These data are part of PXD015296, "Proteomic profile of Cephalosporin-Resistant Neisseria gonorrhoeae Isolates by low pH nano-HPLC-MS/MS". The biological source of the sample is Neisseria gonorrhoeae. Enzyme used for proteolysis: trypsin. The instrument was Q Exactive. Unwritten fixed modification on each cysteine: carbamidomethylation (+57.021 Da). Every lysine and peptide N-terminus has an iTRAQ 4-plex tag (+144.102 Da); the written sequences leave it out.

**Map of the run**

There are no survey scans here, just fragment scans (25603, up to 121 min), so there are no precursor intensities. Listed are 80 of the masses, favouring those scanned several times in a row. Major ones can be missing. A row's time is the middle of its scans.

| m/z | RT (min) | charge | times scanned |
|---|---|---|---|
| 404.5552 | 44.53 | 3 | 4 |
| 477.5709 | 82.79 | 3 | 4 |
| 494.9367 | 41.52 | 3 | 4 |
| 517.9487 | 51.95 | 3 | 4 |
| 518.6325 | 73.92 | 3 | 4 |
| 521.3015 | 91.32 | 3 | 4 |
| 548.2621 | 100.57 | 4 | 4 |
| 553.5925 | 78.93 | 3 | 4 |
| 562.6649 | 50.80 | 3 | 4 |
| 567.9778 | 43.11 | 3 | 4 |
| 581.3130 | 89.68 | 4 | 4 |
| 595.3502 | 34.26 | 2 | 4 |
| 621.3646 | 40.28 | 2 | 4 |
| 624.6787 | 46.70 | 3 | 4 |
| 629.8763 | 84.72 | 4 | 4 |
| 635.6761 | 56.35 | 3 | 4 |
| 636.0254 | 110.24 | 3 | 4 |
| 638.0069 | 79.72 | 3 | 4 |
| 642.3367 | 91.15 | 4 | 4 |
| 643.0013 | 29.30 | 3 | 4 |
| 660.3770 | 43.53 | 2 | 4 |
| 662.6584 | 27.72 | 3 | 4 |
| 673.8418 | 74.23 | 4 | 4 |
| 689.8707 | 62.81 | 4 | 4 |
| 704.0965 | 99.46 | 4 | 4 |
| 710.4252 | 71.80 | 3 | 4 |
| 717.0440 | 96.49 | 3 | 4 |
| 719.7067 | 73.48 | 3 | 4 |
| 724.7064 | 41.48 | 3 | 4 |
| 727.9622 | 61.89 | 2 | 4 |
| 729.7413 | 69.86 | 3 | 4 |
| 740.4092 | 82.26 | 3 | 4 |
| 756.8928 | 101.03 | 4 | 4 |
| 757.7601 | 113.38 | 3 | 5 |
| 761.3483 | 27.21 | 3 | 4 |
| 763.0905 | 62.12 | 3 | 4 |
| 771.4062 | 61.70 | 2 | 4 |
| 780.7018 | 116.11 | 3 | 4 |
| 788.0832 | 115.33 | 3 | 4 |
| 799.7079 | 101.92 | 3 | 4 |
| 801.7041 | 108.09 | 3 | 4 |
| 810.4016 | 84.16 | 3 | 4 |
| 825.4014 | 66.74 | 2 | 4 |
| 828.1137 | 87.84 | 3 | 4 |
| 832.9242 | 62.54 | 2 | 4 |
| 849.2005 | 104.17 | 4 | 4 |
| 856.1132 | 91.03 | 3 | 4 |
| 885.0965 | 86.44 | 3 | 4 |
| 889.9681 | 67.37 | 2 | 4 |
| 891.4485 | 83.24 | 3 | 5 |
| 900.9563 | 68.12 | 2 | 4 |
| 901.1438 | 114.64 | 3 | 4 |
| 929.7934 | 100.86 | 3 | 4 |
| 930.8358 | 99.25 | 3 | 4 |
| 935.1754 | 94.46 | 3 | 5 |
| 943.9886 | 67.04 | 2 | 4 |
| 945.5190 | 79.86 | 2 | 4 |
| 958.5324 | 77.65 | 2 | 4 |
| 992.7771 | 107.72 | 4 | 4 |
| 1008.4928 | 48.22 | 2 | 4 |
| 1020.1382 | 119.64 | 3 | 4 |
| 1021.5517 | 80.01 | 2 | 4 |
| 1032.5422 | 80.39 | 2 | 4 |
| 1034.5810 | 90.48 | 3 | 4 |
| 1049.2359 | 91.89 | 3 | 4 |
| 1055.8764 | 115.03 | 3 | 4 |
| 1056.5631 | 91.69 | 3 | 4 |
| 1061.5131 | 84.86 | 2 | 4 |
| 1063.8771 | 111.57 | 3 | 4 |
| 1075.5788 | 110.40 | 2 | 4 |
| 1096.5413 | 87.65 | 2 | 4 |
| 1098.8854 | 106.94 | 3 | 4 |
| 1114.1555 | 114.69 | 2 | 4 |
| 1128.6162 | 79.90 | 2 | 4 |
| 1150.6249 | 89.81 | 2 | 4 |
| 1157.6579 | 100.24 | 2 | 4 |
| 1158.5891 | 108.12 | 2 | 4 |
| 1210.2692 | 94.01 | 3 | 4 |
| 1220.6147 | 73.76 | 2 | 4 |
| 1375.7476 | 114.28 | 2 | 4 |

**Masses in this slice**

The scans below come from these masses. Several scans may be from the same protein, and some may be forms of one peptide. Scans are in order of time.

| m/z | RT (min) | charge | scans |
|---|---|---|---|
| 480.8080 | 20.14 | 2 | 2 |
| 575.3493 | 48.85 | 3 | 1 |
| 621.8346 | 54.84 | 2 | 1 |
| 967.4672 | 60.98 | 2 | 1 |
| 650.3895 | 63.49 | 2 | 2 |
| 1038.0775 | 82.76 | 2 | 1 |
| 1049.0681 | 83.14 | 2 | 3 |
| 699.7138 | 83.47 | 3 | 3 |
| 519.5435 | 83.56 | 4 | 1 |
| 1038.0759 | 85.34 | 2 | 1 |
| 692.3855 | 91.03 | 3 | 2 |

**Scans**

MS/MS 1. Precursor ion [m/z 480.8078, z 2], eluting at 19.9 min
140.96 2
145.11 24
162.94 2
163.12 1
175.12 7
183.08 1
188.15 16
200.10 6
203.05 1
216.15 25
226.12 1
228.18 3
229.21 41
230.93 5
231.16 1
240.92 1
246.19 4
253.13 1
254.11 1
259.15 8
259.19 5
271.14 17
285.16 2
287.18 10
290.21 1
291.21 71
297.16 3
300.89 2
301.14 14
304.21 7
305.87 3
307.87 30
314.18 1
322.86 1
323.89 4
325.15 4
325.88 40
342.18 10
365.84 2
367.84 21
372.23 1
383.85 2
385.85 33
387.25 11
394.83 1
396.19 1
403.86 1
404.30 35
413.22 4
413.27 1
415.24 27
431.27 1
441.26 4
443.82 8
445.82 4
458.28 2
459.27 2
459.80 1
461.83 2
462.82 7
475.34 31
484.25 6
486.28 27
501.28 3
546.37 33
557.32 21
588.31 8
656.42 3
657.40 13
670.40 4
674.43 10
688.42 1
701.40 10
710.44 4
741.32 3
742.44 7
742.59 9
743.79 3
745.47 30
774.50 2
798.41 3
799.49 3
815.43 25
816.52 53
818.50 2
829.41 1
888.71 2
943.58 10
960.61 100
Sequence: AAQAAIK (near certain, 99%)
Protein: Membrane fusion protein MtrC (mtrC, P43505)
Matched peaks: intact tag 145.11 | a_1 188.15 | b_1 216.15 | a_2 259.19 | internal AQA 271.14 | b_2 287.18 | y_1 291.21 | internal AQAA 342.18 | a_3 387.25 | y_2 404.30 | b_3 415.24 | a_4 458.28 | y_3 475.34 | b_4 486.28 | y_4 546.37 | b_5 557.32 | y_5-17 657.40 | b_6 670.40 | y_5 674.43 | y_6 745.47 | precursor 960.61
Probably co-isolated: NLSPTQR, 2+, precursor 480.27. Ions: y_1 175.12 | b_3 459.27 | y_4 501.28 | y_5 588.31 | y_6 701.40

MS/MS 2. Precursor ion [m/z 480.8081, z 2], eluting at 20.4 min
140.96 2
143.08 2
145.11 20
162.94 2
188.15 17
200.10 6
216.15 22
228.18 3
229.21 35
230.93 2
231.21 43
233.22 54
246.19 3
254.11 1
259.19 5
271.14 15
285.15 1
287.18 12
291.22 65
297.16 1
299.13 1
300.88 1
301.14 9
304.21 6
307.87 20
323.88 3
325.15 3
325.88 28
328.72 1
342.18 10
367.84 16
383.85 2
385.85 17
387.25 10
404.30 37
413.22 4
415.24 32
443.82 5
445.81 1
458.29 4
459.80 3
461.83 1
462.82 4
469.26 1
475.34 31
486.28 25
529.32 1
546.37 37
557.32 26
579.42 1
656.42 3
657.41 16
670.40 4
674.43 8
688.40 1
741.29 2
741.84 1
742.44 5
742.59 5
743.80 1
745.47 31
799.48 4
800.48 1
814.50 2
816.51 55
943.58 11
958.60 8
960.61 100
Same precursor as scan 1. The peaks in common include scan 1's b_5, b_6, y_1, y_2, y_3, y_4, y_5 and y_6.
Sequence: AAQAAIK (near certain, 99%)
Protein: Membrane fusion protein MtrC (mtrC, P43505)
Matched peaks: internal AA 143.08 | intact tag 145.11 | a_1 188.15 | internal AQ 200.10 | b_1 216.15 | a_2 259.19 | internal AQA 271.14 | b_2 287.18 | y_1 291.22 | internal AQAA 342.18 | a_3 387.25 | y_2 404.30 | b_3 415.24 | a_4 458.29 | b_4-17 469.26 | y_3 475.34 | b_4 486.28 | a_5 529.32 | y_4 546.37 | b_5 557.32 | y_5-17 657.41 | b_6 670.40 | y_5 674.43 | y_6 745.47 | precursor 960.61

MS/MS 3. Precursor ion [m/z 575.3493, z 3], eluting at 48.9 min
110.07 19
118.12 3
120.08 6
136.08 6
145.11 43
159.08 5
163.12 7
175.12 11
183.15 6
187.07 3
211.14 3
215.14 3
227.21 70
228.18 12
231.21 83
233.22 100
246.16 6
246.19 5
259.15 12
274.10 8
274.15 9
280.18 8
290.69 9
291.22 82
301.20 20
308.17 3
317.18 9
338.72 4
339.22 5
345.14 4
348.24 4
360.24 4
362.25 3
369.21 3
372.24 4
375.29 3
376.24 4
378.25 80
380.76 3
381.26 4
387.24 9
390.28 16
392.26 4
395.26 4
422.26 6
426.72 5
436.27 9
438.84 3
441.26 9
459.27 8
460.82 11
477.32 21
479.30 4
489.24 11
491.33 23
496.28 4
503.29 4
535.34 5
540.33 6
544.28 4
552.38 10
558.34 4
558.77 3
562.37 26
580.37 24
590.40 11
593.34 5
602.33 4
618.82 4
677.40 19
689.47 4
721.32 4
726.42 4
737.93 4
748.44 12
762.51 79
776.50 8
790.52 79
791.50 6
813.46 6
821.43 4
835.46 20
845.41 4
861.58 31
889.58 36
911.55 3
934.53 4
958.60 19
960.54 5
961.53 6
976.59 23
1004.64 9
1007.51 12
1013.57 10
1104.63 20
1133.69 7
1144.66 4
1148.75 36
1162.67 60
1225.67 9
Sequence: YKPLVSADAISK (near certain, 99%)
Protein: Membrane fusion protein MtrC (mtrC, P43505)
Matched peaks: imm. Y 136.08 | intact tag 145.11 | internal SAD 274.10 | a_1 280.18 | b_2^2 290.69 | y_1 291.22 | b_1 308.17 | b_3^2 339.22 | internal SADA 345.14 | y_2-18 360.24 | y_2 378.25 | b_4-17^2 387.24 | y_3 491.33 | a_2 552.38 | y_4 562.37 | b_2 580.37 | y_5 677.40 | y_6 748.44 | a_4 762.51 | b_4 790.52 | y_7 835.46 | a_5 861.58 | b_5 889.58 | y_8 934.53 | b_6-18 958.60 | y_10 1144.66 | b_8 1162.67
Probably co-isolated: NLSVISVK, 2+, precursor 574.37. Ions: b_2 372.24 | y_2 390.28 | b_3 459.27 | y_3 477.32 | b_4 558.34 | y_4 590.40 | y_5 689.47 | y_6 776.50

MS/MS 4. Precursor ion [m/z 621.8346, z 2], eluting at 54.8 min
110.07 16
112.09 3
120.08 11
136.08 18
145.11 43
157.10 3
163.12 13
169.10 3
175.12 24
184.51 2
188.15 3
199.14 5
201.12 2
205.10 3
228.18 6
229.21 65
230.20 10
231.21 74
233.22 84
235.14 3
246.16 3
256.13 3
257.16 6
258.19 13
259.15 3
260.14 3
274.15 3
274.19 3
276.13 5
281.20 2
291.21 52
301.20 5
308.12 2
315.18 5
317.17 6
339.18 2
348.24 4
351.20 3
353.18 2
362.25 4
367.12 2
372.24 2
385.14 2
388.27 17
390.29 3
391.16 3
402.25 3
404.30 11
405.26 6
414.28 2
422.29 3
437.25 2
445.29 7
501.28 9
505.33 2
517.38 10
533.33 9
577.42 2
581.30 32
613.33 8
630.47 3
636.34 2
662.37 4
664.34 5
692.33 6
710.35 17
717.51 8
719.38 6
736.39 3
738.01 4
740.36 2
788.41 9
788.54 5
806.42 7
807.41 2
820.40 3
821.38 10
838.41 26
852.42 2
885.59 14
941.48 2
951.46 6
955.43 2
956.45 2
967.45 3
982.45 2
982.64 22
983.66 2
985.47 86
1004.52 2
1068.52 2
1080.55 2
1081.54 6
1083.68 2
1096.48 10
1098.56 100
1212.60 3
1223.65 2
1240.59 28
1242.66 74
Sequence: LFQEGSYVR (near certain, 99%)
Protein: Membrane fusion protein MtrC (mtrC, P43505)
Matched peaks: imm. R-17 112.09 | imm. F 120.08 | imm. Y 136.08 | intact tag 145.11 | y_1 175.12 | a_1 230.20 | y_2-17 257.16 | b_1 258.19 | y_2 274.19 | internal GSY 308.12 | b_2 405.26 | y_3 437.25 | a_3 505.33 | b_3 533.33 | y_5 581.30 | precursor-17^2 613.33 | y_6 710.35 | b_5 719.38 | b_6-18 788.41 | b_6 806.42 | y_7-18 820.40 | y_7-17 821.38 | y_7 838.41 | b_7-18 951.46 | y_8 985.47 | precursor 1242.66

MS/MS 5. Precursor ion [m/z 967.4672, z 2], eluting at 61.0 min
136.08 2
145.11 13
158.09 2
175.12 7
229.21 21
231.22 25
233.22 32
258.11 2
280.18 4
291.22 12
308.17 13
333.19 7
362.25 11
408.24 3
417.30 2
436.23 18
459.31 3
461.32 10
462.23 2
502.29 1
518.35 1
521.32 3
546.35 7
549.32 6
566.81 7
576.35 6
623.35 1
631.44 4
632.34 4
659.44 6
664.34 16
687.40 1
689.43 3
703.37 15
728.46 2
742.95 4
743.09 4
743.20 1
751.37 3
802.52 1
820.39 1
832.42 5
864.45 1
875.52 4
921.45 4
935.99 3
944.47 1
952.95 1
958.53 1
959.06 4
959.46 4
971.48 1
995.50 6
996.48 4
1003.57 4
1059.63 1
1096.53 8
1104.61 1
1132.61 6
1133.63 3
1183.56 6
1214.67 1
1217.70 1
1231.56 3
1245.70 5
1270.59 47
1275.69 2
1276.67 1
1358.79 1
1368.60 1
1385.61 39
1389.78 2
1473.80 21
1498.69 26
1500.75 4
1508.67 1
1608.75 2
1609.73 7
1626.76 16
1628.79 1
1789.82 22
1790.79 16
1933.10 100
Sequence: YQIDSSTYEAGLESAR (near certain, 99%)
Protein: Membrane fusion protein MtrC (mtrC, P43505)
Matched peaks: imm. Y 136.08 | intact tag 145.11 | y_1-17 158.09 | y_1 175.12 | internal EAG 258.11 | a_1 280.18 | b_1 308.17 | y_3 333.19 | a_2 408.24 | b_2 436.23 | y_4 462.23 | a_3 521.32 | b_3 549.32 | y_6 632.34 | b_4 664.34 | y_7 703.37 | b_5 751.37 | b_6-18 820.39 | y_8 832.42 | b_7-18 921.45 | y_10 1096.53 | y_11 1183.56 | b_9 1231.56 | y_12 1270.59 | y_13-17 1368.60 | y_13 1385.61 | y_14 1498.69 | y_15-18 1608.75 | y_15-17 1609.73 | y_15 1626.76

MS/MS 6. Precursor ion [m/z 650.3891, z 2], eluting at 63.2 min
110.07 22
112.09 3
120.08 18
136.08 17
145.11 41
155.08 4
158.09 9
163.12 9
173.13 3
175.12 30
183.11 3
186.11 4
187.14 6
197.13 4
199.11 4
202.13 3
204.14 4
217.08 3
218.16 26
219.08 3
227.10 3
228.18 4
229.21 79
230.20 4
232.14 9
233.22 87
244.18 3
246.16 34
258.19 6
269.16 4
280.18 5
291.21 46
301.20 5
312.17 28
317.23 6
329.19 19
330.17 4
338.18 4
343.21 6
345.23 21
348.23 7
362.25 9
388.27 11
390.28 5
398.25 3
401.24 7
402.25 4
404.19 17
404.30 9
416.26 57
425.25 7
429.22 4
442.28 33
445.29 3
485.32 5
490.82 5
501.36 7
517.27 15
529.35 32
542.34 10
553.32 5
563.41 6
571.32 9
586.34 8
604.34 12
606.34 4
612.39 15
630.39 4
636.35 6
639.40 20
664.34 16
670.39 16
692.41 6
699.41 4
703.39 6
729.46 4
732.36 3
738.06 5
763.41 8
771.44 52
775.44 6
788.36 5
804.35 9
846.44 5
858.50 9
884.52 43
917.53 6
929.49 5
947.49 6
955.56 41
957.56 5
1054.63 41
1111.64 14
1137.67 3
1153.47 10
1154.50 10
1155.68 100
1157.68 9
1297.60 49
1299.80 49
Sequence: TVALTVELPGR (near certain, 99%)
Protein: Membrane fusion protein MtrC (mtrC, P43505)
Matched peaks: imm. R-17 112.09 | intact tag 145.11 | y_1-17 158.09 | y_1 175.12 | a_1 218.16 | y_2 232.14 | b_1 246.16 | y_3-17 312.17 | a_2 317.23 | y_3 329.19 | internal TVE 330.17 | b_2 345.23 | a_3 388.27 | b_3-18 398.25 | b_3 416.26 | y_4 442.28 | b_4 529.35 | y_5 571.32 | b_5-18 612.39 | y_6 670.39 | b_6 729.46 | y_7 771.44 | y_8 884.52 | y_9 955.56 | y_10 1054.63

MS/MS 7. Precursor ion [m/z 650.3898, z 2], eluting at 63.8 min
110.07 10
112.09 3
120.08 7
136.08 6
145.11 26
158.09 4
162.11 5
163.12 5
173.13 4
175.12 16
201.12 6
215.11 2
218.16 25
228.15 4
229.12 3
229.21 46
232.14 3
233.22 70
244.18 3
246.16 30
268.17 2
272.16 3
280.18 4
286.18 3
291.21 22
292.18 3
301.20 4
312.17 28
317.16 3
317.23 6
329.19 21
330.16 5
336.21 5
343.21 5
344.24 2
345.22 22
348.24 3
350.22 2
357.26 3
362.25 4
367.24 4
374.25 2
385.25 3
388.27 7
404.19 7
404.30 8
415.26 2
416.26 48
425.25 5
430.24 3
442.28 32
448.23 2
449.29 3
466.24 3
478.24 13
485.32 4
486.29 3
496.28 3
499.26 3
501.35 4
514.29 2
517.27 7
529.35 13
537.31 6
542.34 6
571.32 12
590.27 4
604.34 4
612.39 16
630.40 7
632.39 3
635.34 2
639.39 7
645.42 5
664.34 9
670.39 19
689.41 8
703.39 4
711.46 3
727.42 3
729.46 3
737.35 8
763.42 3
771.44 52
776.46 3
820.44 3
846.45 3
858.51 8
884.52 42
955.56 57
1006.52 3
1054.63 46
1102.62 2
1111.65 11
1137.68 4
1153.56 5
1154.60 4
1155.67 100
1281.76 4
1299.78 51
The same precursor as scan 6. The peaks in common include that scan's y_3, y_4, y_5, y_6, y_7, y_8, y_9 and y_10.
Sequence: TVALTVELPGR (near certain, 99%)
Protein: Membrane fusion protein MtrC (mtrC, P43505)
Matched peaks: imm. R-17 112.09 | intact tag 145.11 | y_1-17 158.09 | internal TV-28 173.13 | y_1 175.12 | internal TV 201.12 | y_2-17 215.11 | a_1 218.16 | internal VE 229.12 | y_2 232.14 | b_1 246.16 | internal LPG 268.17 | internal ALT 286.18 | y_3-17 312.17 | a_2 317.23 | y_3 329.19 | b_2 345.22 | internal VALT 385.25 | a_3 388.27 | b_3 416.26 | y_4-17 425.25 | y_4 442.28 | a_4 501.35 | b_4 529.35 | y_5 571.32 | b_5-18 612.39 | b_5 630.40 | y_6 670.39 | b_6-18 711.46 | b_6 729.46 | y_7 771.44 | b_7 858.51 | y_8 884.52 | y_9 955.56 | y_10 1054.63 | precursor 1299.78

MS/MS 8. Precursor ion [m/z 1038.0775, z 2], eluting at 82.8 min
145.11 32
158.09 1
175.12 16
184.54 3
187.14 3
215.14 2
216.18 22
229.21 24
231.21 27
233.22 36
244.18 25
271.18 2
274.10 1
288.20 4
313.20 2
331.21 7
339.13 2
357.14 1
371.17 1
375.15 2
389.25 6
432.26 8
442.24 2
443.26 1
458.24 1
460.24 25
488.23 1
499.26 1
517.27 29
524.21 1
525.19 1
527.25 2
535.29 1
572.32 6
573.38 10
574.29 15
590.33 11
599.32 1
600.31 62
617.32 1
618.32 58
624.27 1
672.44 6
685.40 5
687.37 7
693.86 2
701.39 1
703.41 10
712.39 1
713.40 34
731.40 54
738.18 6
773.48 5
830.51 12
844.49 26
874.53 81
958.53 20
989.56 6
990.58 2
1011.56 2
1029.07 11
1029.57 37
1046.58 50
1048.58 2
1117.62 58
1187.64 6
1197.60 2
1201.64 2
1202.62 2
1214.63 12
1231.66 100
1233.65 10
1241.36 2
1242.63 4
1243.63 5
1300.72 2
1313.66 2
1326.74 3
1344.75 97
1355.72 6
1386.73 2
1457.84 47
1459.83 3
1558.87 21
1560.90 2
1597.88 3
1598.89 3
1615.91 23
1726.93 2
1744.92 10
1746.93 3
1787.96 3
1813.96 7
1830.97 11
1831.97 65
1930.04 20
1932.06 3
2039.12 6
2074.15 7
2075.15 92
Sequence: VSEGTLLNAGDTTVLATIR (near certain, 99%)
Protein: Membrane fusion protein MtrC (mtrC, P43505)
Matched peaks: intact tag 145.11 | y_1-17 158.09 | y_1 175.12 | internal TL-28 187.14 | internal TL 215.14 | a_1 216.18 | b_1 244.18 | y_2-17 271.18 | internal SEG 274.10 | y_2 288.20 | b_2-18 313.20 | b_2 331.21 | internal SEGT 375.15 | y_3 389.25 | a_3 432.26 | b_3-18 442.24 | y_4-17 443.26 | b_3 460.24 | b_4-18 499.26 | b_4 517.27 | y_5 573.38 | a_5 590.33 | b_5-18 600.31 | b_5 618.32 | y_6 672.44 | a_6 703.41 | b_6-18 713.40 | b_6 731.40 | y_7 773.48 | b_7 844.49 | y_8 874.53 | b_8 958.53 | y_9 989.56 | b_9-18 1011.56 | precursor-18^2 1029.07 | b_9 1029.57 | y_10 1046.58 | y_11 1117.62 | y_12-17 1214.63 | y_12 1231.66 | y_13-18 1326.74 | y_13 1344.75 | y_14 1457.84 | y_15 1558.87 | b_15-18 1597.88 | y_16-17 1598.89 | y_16 1615.91 | y_17-18 1726.93 | y_17 1744.92 | b_17 1787.96 | y_18-18 1813.96 | y_18 1831.97 | precursor 2075.15

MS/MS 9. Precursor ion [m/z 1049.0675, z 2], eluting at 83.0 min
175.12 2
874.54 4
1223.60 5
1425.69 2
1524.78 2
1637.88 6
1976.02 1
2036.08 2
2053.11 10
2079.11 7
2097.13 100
Sequence: VSEGTLLNAGDTTVLATIR and a sodium ion in place of a proton (+21.982 Da), position not fixed by the fragments (toss-up, 40%); or none of these (toss-up, 60%)
Protein: Membrane fusion protein MtrC (mtrC, P43505), if the peptide is right
Matched peaks: y_1 175.12 | y_8 874.54 | b_11 1223.60 | b_13 1425.69 | b_14 1524.78 | precursor 2097.13

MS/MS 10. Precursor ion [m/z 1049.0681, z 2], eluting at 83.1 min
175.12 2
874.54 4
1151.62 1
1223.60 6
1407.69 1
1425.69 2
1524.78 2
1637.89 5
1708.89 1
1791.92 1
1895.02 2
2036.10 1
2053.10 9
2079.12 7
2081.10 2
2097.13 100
Sequence: VSEGTLLNAGDTTVLATIR with a sodium ion in place of a proton (+21.982 Da) (unlocalised) (toss-up, 40%); or none of these (toss-up, 60%)
Protein: Membrane fusion protein MtrC (mtrC, P43505), if the peptide is right
Matched peaks: y_1 175.12 | y_8 874.54 | b_11 1223.60 | b_13-18 1407.69 | b_13 1425.69 | b_14 1524.78 | b_16 1708.89 | b_17-18 1791.92 | precursor 2097.13

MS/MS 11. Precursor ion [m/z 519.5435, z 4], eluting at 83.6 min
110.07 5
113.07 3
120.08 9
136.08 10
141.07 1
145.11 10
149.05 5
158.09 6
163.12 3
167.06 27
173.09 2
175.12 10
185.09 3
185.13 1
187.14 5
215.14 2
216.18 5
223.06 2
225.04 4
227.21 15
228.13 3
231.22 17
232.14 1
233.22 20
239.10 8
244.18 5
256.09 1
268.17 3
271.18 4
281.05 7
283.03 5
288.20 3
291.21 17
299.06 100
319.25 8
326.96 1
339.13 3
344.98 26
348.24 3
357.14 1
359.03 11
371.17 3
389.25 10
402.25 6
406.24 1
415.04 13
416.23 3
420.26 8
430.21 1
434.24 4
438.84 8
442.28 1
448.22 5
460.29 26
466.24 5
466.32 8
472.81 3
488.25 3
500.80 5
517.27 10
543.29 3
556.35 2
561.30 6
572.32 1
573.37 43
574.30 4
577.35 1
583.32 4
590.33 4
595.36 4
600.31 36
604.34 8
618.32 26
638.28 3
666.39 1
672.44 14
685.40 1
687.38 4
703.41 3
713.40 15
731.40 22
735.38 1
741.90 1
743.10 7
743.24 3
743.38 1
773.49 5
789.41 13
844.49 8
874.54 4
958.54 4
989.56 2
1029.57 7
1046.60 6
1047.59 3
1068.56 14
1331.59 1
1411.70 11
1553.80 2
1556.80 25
The same neutral mass as scan 8, at another charge. Recurring here: that scan's y_2, y_3, y_5, y_6, y_7, y_8, y_9 and y_10.
Sequence: VSEGTLLNAGDTTVLATIR (near certain, 99%)
Protein: Membrane fusion protein MtrC (mtrC, P43505)
Matched peaks: intact tag 145.11 | y_1-17 158.09 | y_1 175.12 | a_1 216.18 | b_1 244.18 | y_2-17 271.18 | y_2 288.20 | y_3 389.25 | y_4-18 442.28 | y_4 460.29 | b_4 517.27 | y_5-17 556.35 | y_5 573.37 | a_5 590.33 | b_5-18 600.31 | b_5 618.32 | y_6 672.44 | a_6 703.41 | b_6-18 713.40 | b_6 731.40 | y_7 773.49 | b_7 844.49 | y_8 874.54 | b_8 958.54 | y_9 989.56 | b_9 1029.57 | y_10 1046.60

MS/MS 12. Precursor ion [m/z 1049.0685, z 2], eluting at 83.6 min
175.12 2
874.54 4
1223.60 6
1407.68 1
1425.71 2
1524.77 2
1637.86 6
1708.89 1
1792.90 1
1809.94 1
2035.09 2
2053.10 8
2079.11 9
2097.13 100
Sequence: VSEGTLLNAGDTTVLATIR and a sodium ion in place of a proton (+21.982 Da), position not fixed by the fragments (toss-up, 40%); or none of these (toss-up, 60%)
Protein: Membrane fusion protein MtrC (mtrC, P43505), if the peptide is right
Matched peaks: y_1 175.12 | y_8 874.54 | b_11 1223.60 | b_13-18 1407.68 | b_13 1425.71 | b_14 1524.77 | b_16 1708.89 | b_17-17 1792.90 | b_17 1809.94 | precursor 2097.13

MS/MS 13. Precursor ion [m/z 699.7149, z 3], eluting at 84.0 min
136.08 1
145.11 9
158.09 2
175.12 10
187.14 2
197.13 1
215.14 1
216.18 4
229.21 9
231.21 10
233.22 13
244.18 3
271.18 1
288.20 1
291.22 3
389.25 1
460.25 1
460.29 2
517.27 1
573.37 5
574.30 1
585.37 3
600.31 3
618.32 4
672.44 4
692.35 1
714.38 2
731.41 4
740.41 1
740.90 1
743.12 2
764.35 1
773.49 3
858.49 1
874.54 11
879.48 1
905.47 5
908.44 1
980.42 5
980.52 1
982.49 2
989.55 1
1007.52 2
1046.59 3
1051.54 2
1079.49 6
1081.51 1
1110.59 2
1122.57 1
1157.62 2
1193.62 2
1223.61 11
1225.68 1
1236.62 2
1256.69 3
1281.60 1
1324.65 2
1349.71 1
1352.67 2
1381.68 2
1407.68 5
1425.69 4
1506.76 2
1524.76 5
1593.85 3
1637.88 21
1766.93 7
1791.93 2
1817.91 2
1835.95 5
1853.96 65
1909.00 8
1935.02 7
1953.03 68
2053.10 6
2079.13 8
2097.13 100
Sequence: unknown

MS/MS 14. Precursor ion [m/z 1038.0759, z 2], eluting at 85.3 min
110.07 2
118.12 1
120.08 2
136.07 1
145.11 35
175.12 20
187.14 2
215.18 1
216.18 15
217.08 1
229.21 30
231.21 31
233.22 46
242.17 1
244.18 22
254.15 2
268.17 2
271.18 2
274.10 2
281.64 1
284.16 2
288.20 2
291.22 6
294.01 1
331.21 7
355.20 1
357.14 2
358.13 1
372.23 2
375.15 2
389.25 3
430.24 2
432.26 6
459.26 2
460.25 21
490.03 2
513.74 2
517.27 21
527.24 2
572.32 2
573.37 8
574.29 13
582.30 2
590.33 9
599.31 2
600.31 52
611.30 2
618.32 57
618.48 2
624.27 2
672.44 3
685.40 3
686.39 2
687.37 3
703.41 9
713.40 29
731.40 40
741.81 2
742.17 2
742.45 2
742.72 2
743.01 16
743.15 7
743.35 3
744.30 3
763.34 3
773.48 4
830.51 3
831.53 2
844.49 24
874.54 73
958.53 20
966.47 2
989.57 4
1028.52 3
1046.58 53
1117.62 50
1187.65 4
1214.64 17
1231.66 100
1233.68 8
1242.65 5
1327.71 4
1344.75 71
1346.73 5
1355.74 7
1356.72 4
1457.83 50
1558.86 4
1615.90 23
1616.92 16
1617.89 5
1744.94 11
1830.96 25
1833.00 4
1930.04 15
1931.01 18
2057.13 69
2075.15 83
Same precursor as scan 8, but 3 min later. Recurring here: that scan's y_8, y_9, y_10, y_11, y_12, y_13, y_14 and y_17.
Sequence: VSEGTLLNAGDTTVLATIR (near certain, 99%)
Protein: Membrane fusion protein MtrC (mtrC, P43505)
Matched peaks: intact tag 145.11 | y_1 175.12 | a_1 216.18 | internal SE 217.08 | b_1 244.18 | y_2-17 271.18 | internal SEG 274.10 | y_2 288.20 | b_2 331.21 | internal NAGD 358.13 | y_3-17 372.23 | internal SEGT 375.15 | y_3 389.25 | a_3 432.26 | b_3 460.25 | b_4 517.27 | y_5 573.37 | a_5 590.33 | b_5-18 600.31 | b_5 618.32 | y_6 672.44 | a_6 703.41 | b_6-18 713.40 | b_6 731.40 | y_7 773.48 | b_7 844.49 | y_8 874.54 | b_8 958.53 | y_9 989.57 | y_10 1046.58 | y_11 1117.62 | y_12-17 1214.64 | y_12 1231.66 | y_13-17 1327.71 | y_13 1344.75 | y_14 1457.83 | y_17 1744.94 | precursor 2075.15

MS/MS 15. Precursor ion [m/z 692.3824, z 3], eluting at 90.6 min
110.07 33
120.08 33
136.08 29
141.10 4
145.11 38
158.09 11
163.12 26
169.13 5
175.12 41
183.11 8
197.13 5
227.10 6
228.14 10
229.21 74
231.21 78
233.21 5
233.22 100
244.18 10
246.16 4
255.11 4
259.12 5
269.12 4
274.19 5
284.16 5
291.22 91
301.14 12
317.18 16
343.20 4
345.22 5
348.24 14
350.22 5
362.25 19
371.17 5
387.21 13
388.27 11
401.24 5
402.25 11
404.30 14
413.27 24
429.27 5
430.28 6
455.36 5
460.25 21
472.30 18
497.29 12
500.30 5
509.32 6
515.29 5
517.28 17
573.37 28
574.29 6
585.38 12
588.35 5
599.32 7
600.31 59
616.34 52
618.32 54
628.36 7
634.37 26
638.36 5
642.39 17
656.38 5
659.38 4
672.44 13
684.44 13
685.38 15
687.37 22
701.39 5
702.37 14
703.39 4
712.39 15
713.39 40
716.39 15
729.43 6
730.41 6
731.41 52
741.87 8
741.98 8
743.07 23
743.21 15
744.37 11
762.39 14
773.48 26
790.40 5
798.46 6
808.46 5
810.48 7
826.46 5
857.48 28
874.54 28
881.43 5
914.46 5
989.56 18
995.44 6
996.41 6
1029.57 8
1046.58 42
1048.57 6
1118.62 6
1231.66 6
The same neutral mass as scan 14, in a different charge state, but 5 min later. Shared peaks include scan 14's y_1, y_5, y_6, y_7, y_8, y_9, y_10 and y_12.
Sequence: VSEGTLLNAGDTTVLATIR (very likely, 90%)
Protein: Membrane fusion protein MtrC (mtrC, P43505)
Matched peaks: intact tag 145.11 | y_1-17 158.09 | y_1 175.12 | b_1 244.18 | b_3 460.25 | y_10-17^2 515.29 | b_4 517.28 | y_5 573.37 | b_5-18 600.31 | y_12^2 616.34 | b_5 618.32 | y_6 672.44 | b_6-18 713.39 | y_14^2 729.43 | b_6 731.41 | y_7 773.48 | y_16^2 808.46 | y_8 874.54 | y_9 989.56 | b_9 1029.57 | y_10 1046.58 | y_12 1231.66

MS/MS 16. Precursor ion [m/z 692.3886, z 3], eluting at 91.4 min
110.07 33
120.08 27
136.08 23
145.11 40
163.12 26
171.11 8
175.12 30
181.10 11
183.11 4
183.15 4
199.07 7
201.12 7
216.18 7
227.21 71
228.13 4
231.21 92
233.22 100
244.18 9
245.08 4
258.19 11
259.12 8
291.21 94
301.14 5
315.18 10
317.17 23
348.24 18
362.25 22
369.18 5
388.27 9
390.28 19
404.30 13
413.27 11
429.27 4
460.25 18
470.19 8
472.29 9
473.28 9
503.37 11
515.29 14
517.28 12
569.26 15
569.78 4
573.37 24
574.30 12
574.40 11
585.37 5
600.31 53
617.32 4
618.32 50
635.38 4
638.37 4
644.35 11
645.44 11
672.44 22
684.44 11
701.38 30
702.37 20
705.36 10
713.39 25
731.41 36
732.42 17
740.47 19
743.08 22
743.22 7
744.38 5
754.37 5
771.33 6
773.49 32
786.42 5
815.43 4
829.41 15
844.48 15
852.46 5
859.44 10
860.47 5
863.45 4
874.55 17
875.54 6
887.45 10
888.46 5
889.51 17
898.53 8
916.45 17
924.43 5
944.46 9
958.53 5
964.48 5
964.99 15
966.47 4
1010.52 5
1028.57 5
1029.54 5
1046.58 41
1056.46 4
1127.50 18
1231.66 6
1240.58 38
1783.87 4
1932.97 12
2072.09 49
Same neutral mass as scan 11, in a different charge state, but 8 min later. The peaks in common include scan 11's b_6, b_7, b_8, y_1, y_5, y_6, y_7 and y_10.
Sequence: VSEGTLLNAGDTTVLATIR (near certain, 99%)
Protein: Membrane fusion protein MtrC (mtrC, P43505)
Matched peaks: intact tag 145.11 | y_1 175.12 | a_1 216.18 | b_1 244.18 | b_3 460.25 | b_4 517.28 | y_5 573.37 | b_5-18 600.31 | b_5 618.32 | y_6 672.44 | b_6-18 713.39 | b_6 731.41 | y_7 773.49 | b_7 844.48 | b_8 958.53 | y_10-18 1028.57 | y_10 1046.58 | y_12 1231.66

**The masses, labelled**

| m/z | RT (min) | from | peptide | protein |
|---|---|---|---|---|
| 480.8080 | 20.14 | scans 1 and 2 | AAQAAIK | mtrC |
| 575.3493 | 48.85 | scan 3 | YKPLVSADAISK | mtrC |
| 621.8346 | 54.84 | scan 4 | LFQEGSYVR | mtrC |
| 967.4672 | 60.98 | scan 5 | YQIDSSTYEAGLESAR | mtrC |
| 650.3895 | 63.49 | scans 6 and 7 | TVALTVELPGR | mtrC |
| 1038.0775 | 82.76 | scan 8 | VSEGTLLNAGDTTVLATIR | mtrC |
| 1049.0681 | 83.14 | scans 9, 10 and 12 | VSEGTLLNAGDTTVLATIR with a sodium ion in place of a proton (+21.982 Da) (unlocalised) (only a guess) | mtrC, if the peptide is right |
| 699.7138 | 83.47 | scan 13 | unknown | - |
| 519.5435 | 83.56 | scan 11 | VSEGTLLNAGDTTVLATIR | mtrC |
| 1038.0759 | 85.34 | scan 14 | VSEGTLLNAGDTTVLATIR | mtrC |
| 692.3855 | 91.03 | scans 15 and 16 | VSEGTLLNAGDTTVLATIR | mtrC |

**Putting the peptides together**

- Scans 1, 2, 3, 4, 5, 6, 7, 8, 11, 14, 15 and 16: 6 peptides of Membrane fusion protein MtrC (mtrC, P43505). These scans cover residues 56-66, 87-95, 101-116, 136-147, 166-172 and 196-214 of its 412 residues. Scans 9, 10 and 12 may belong here too.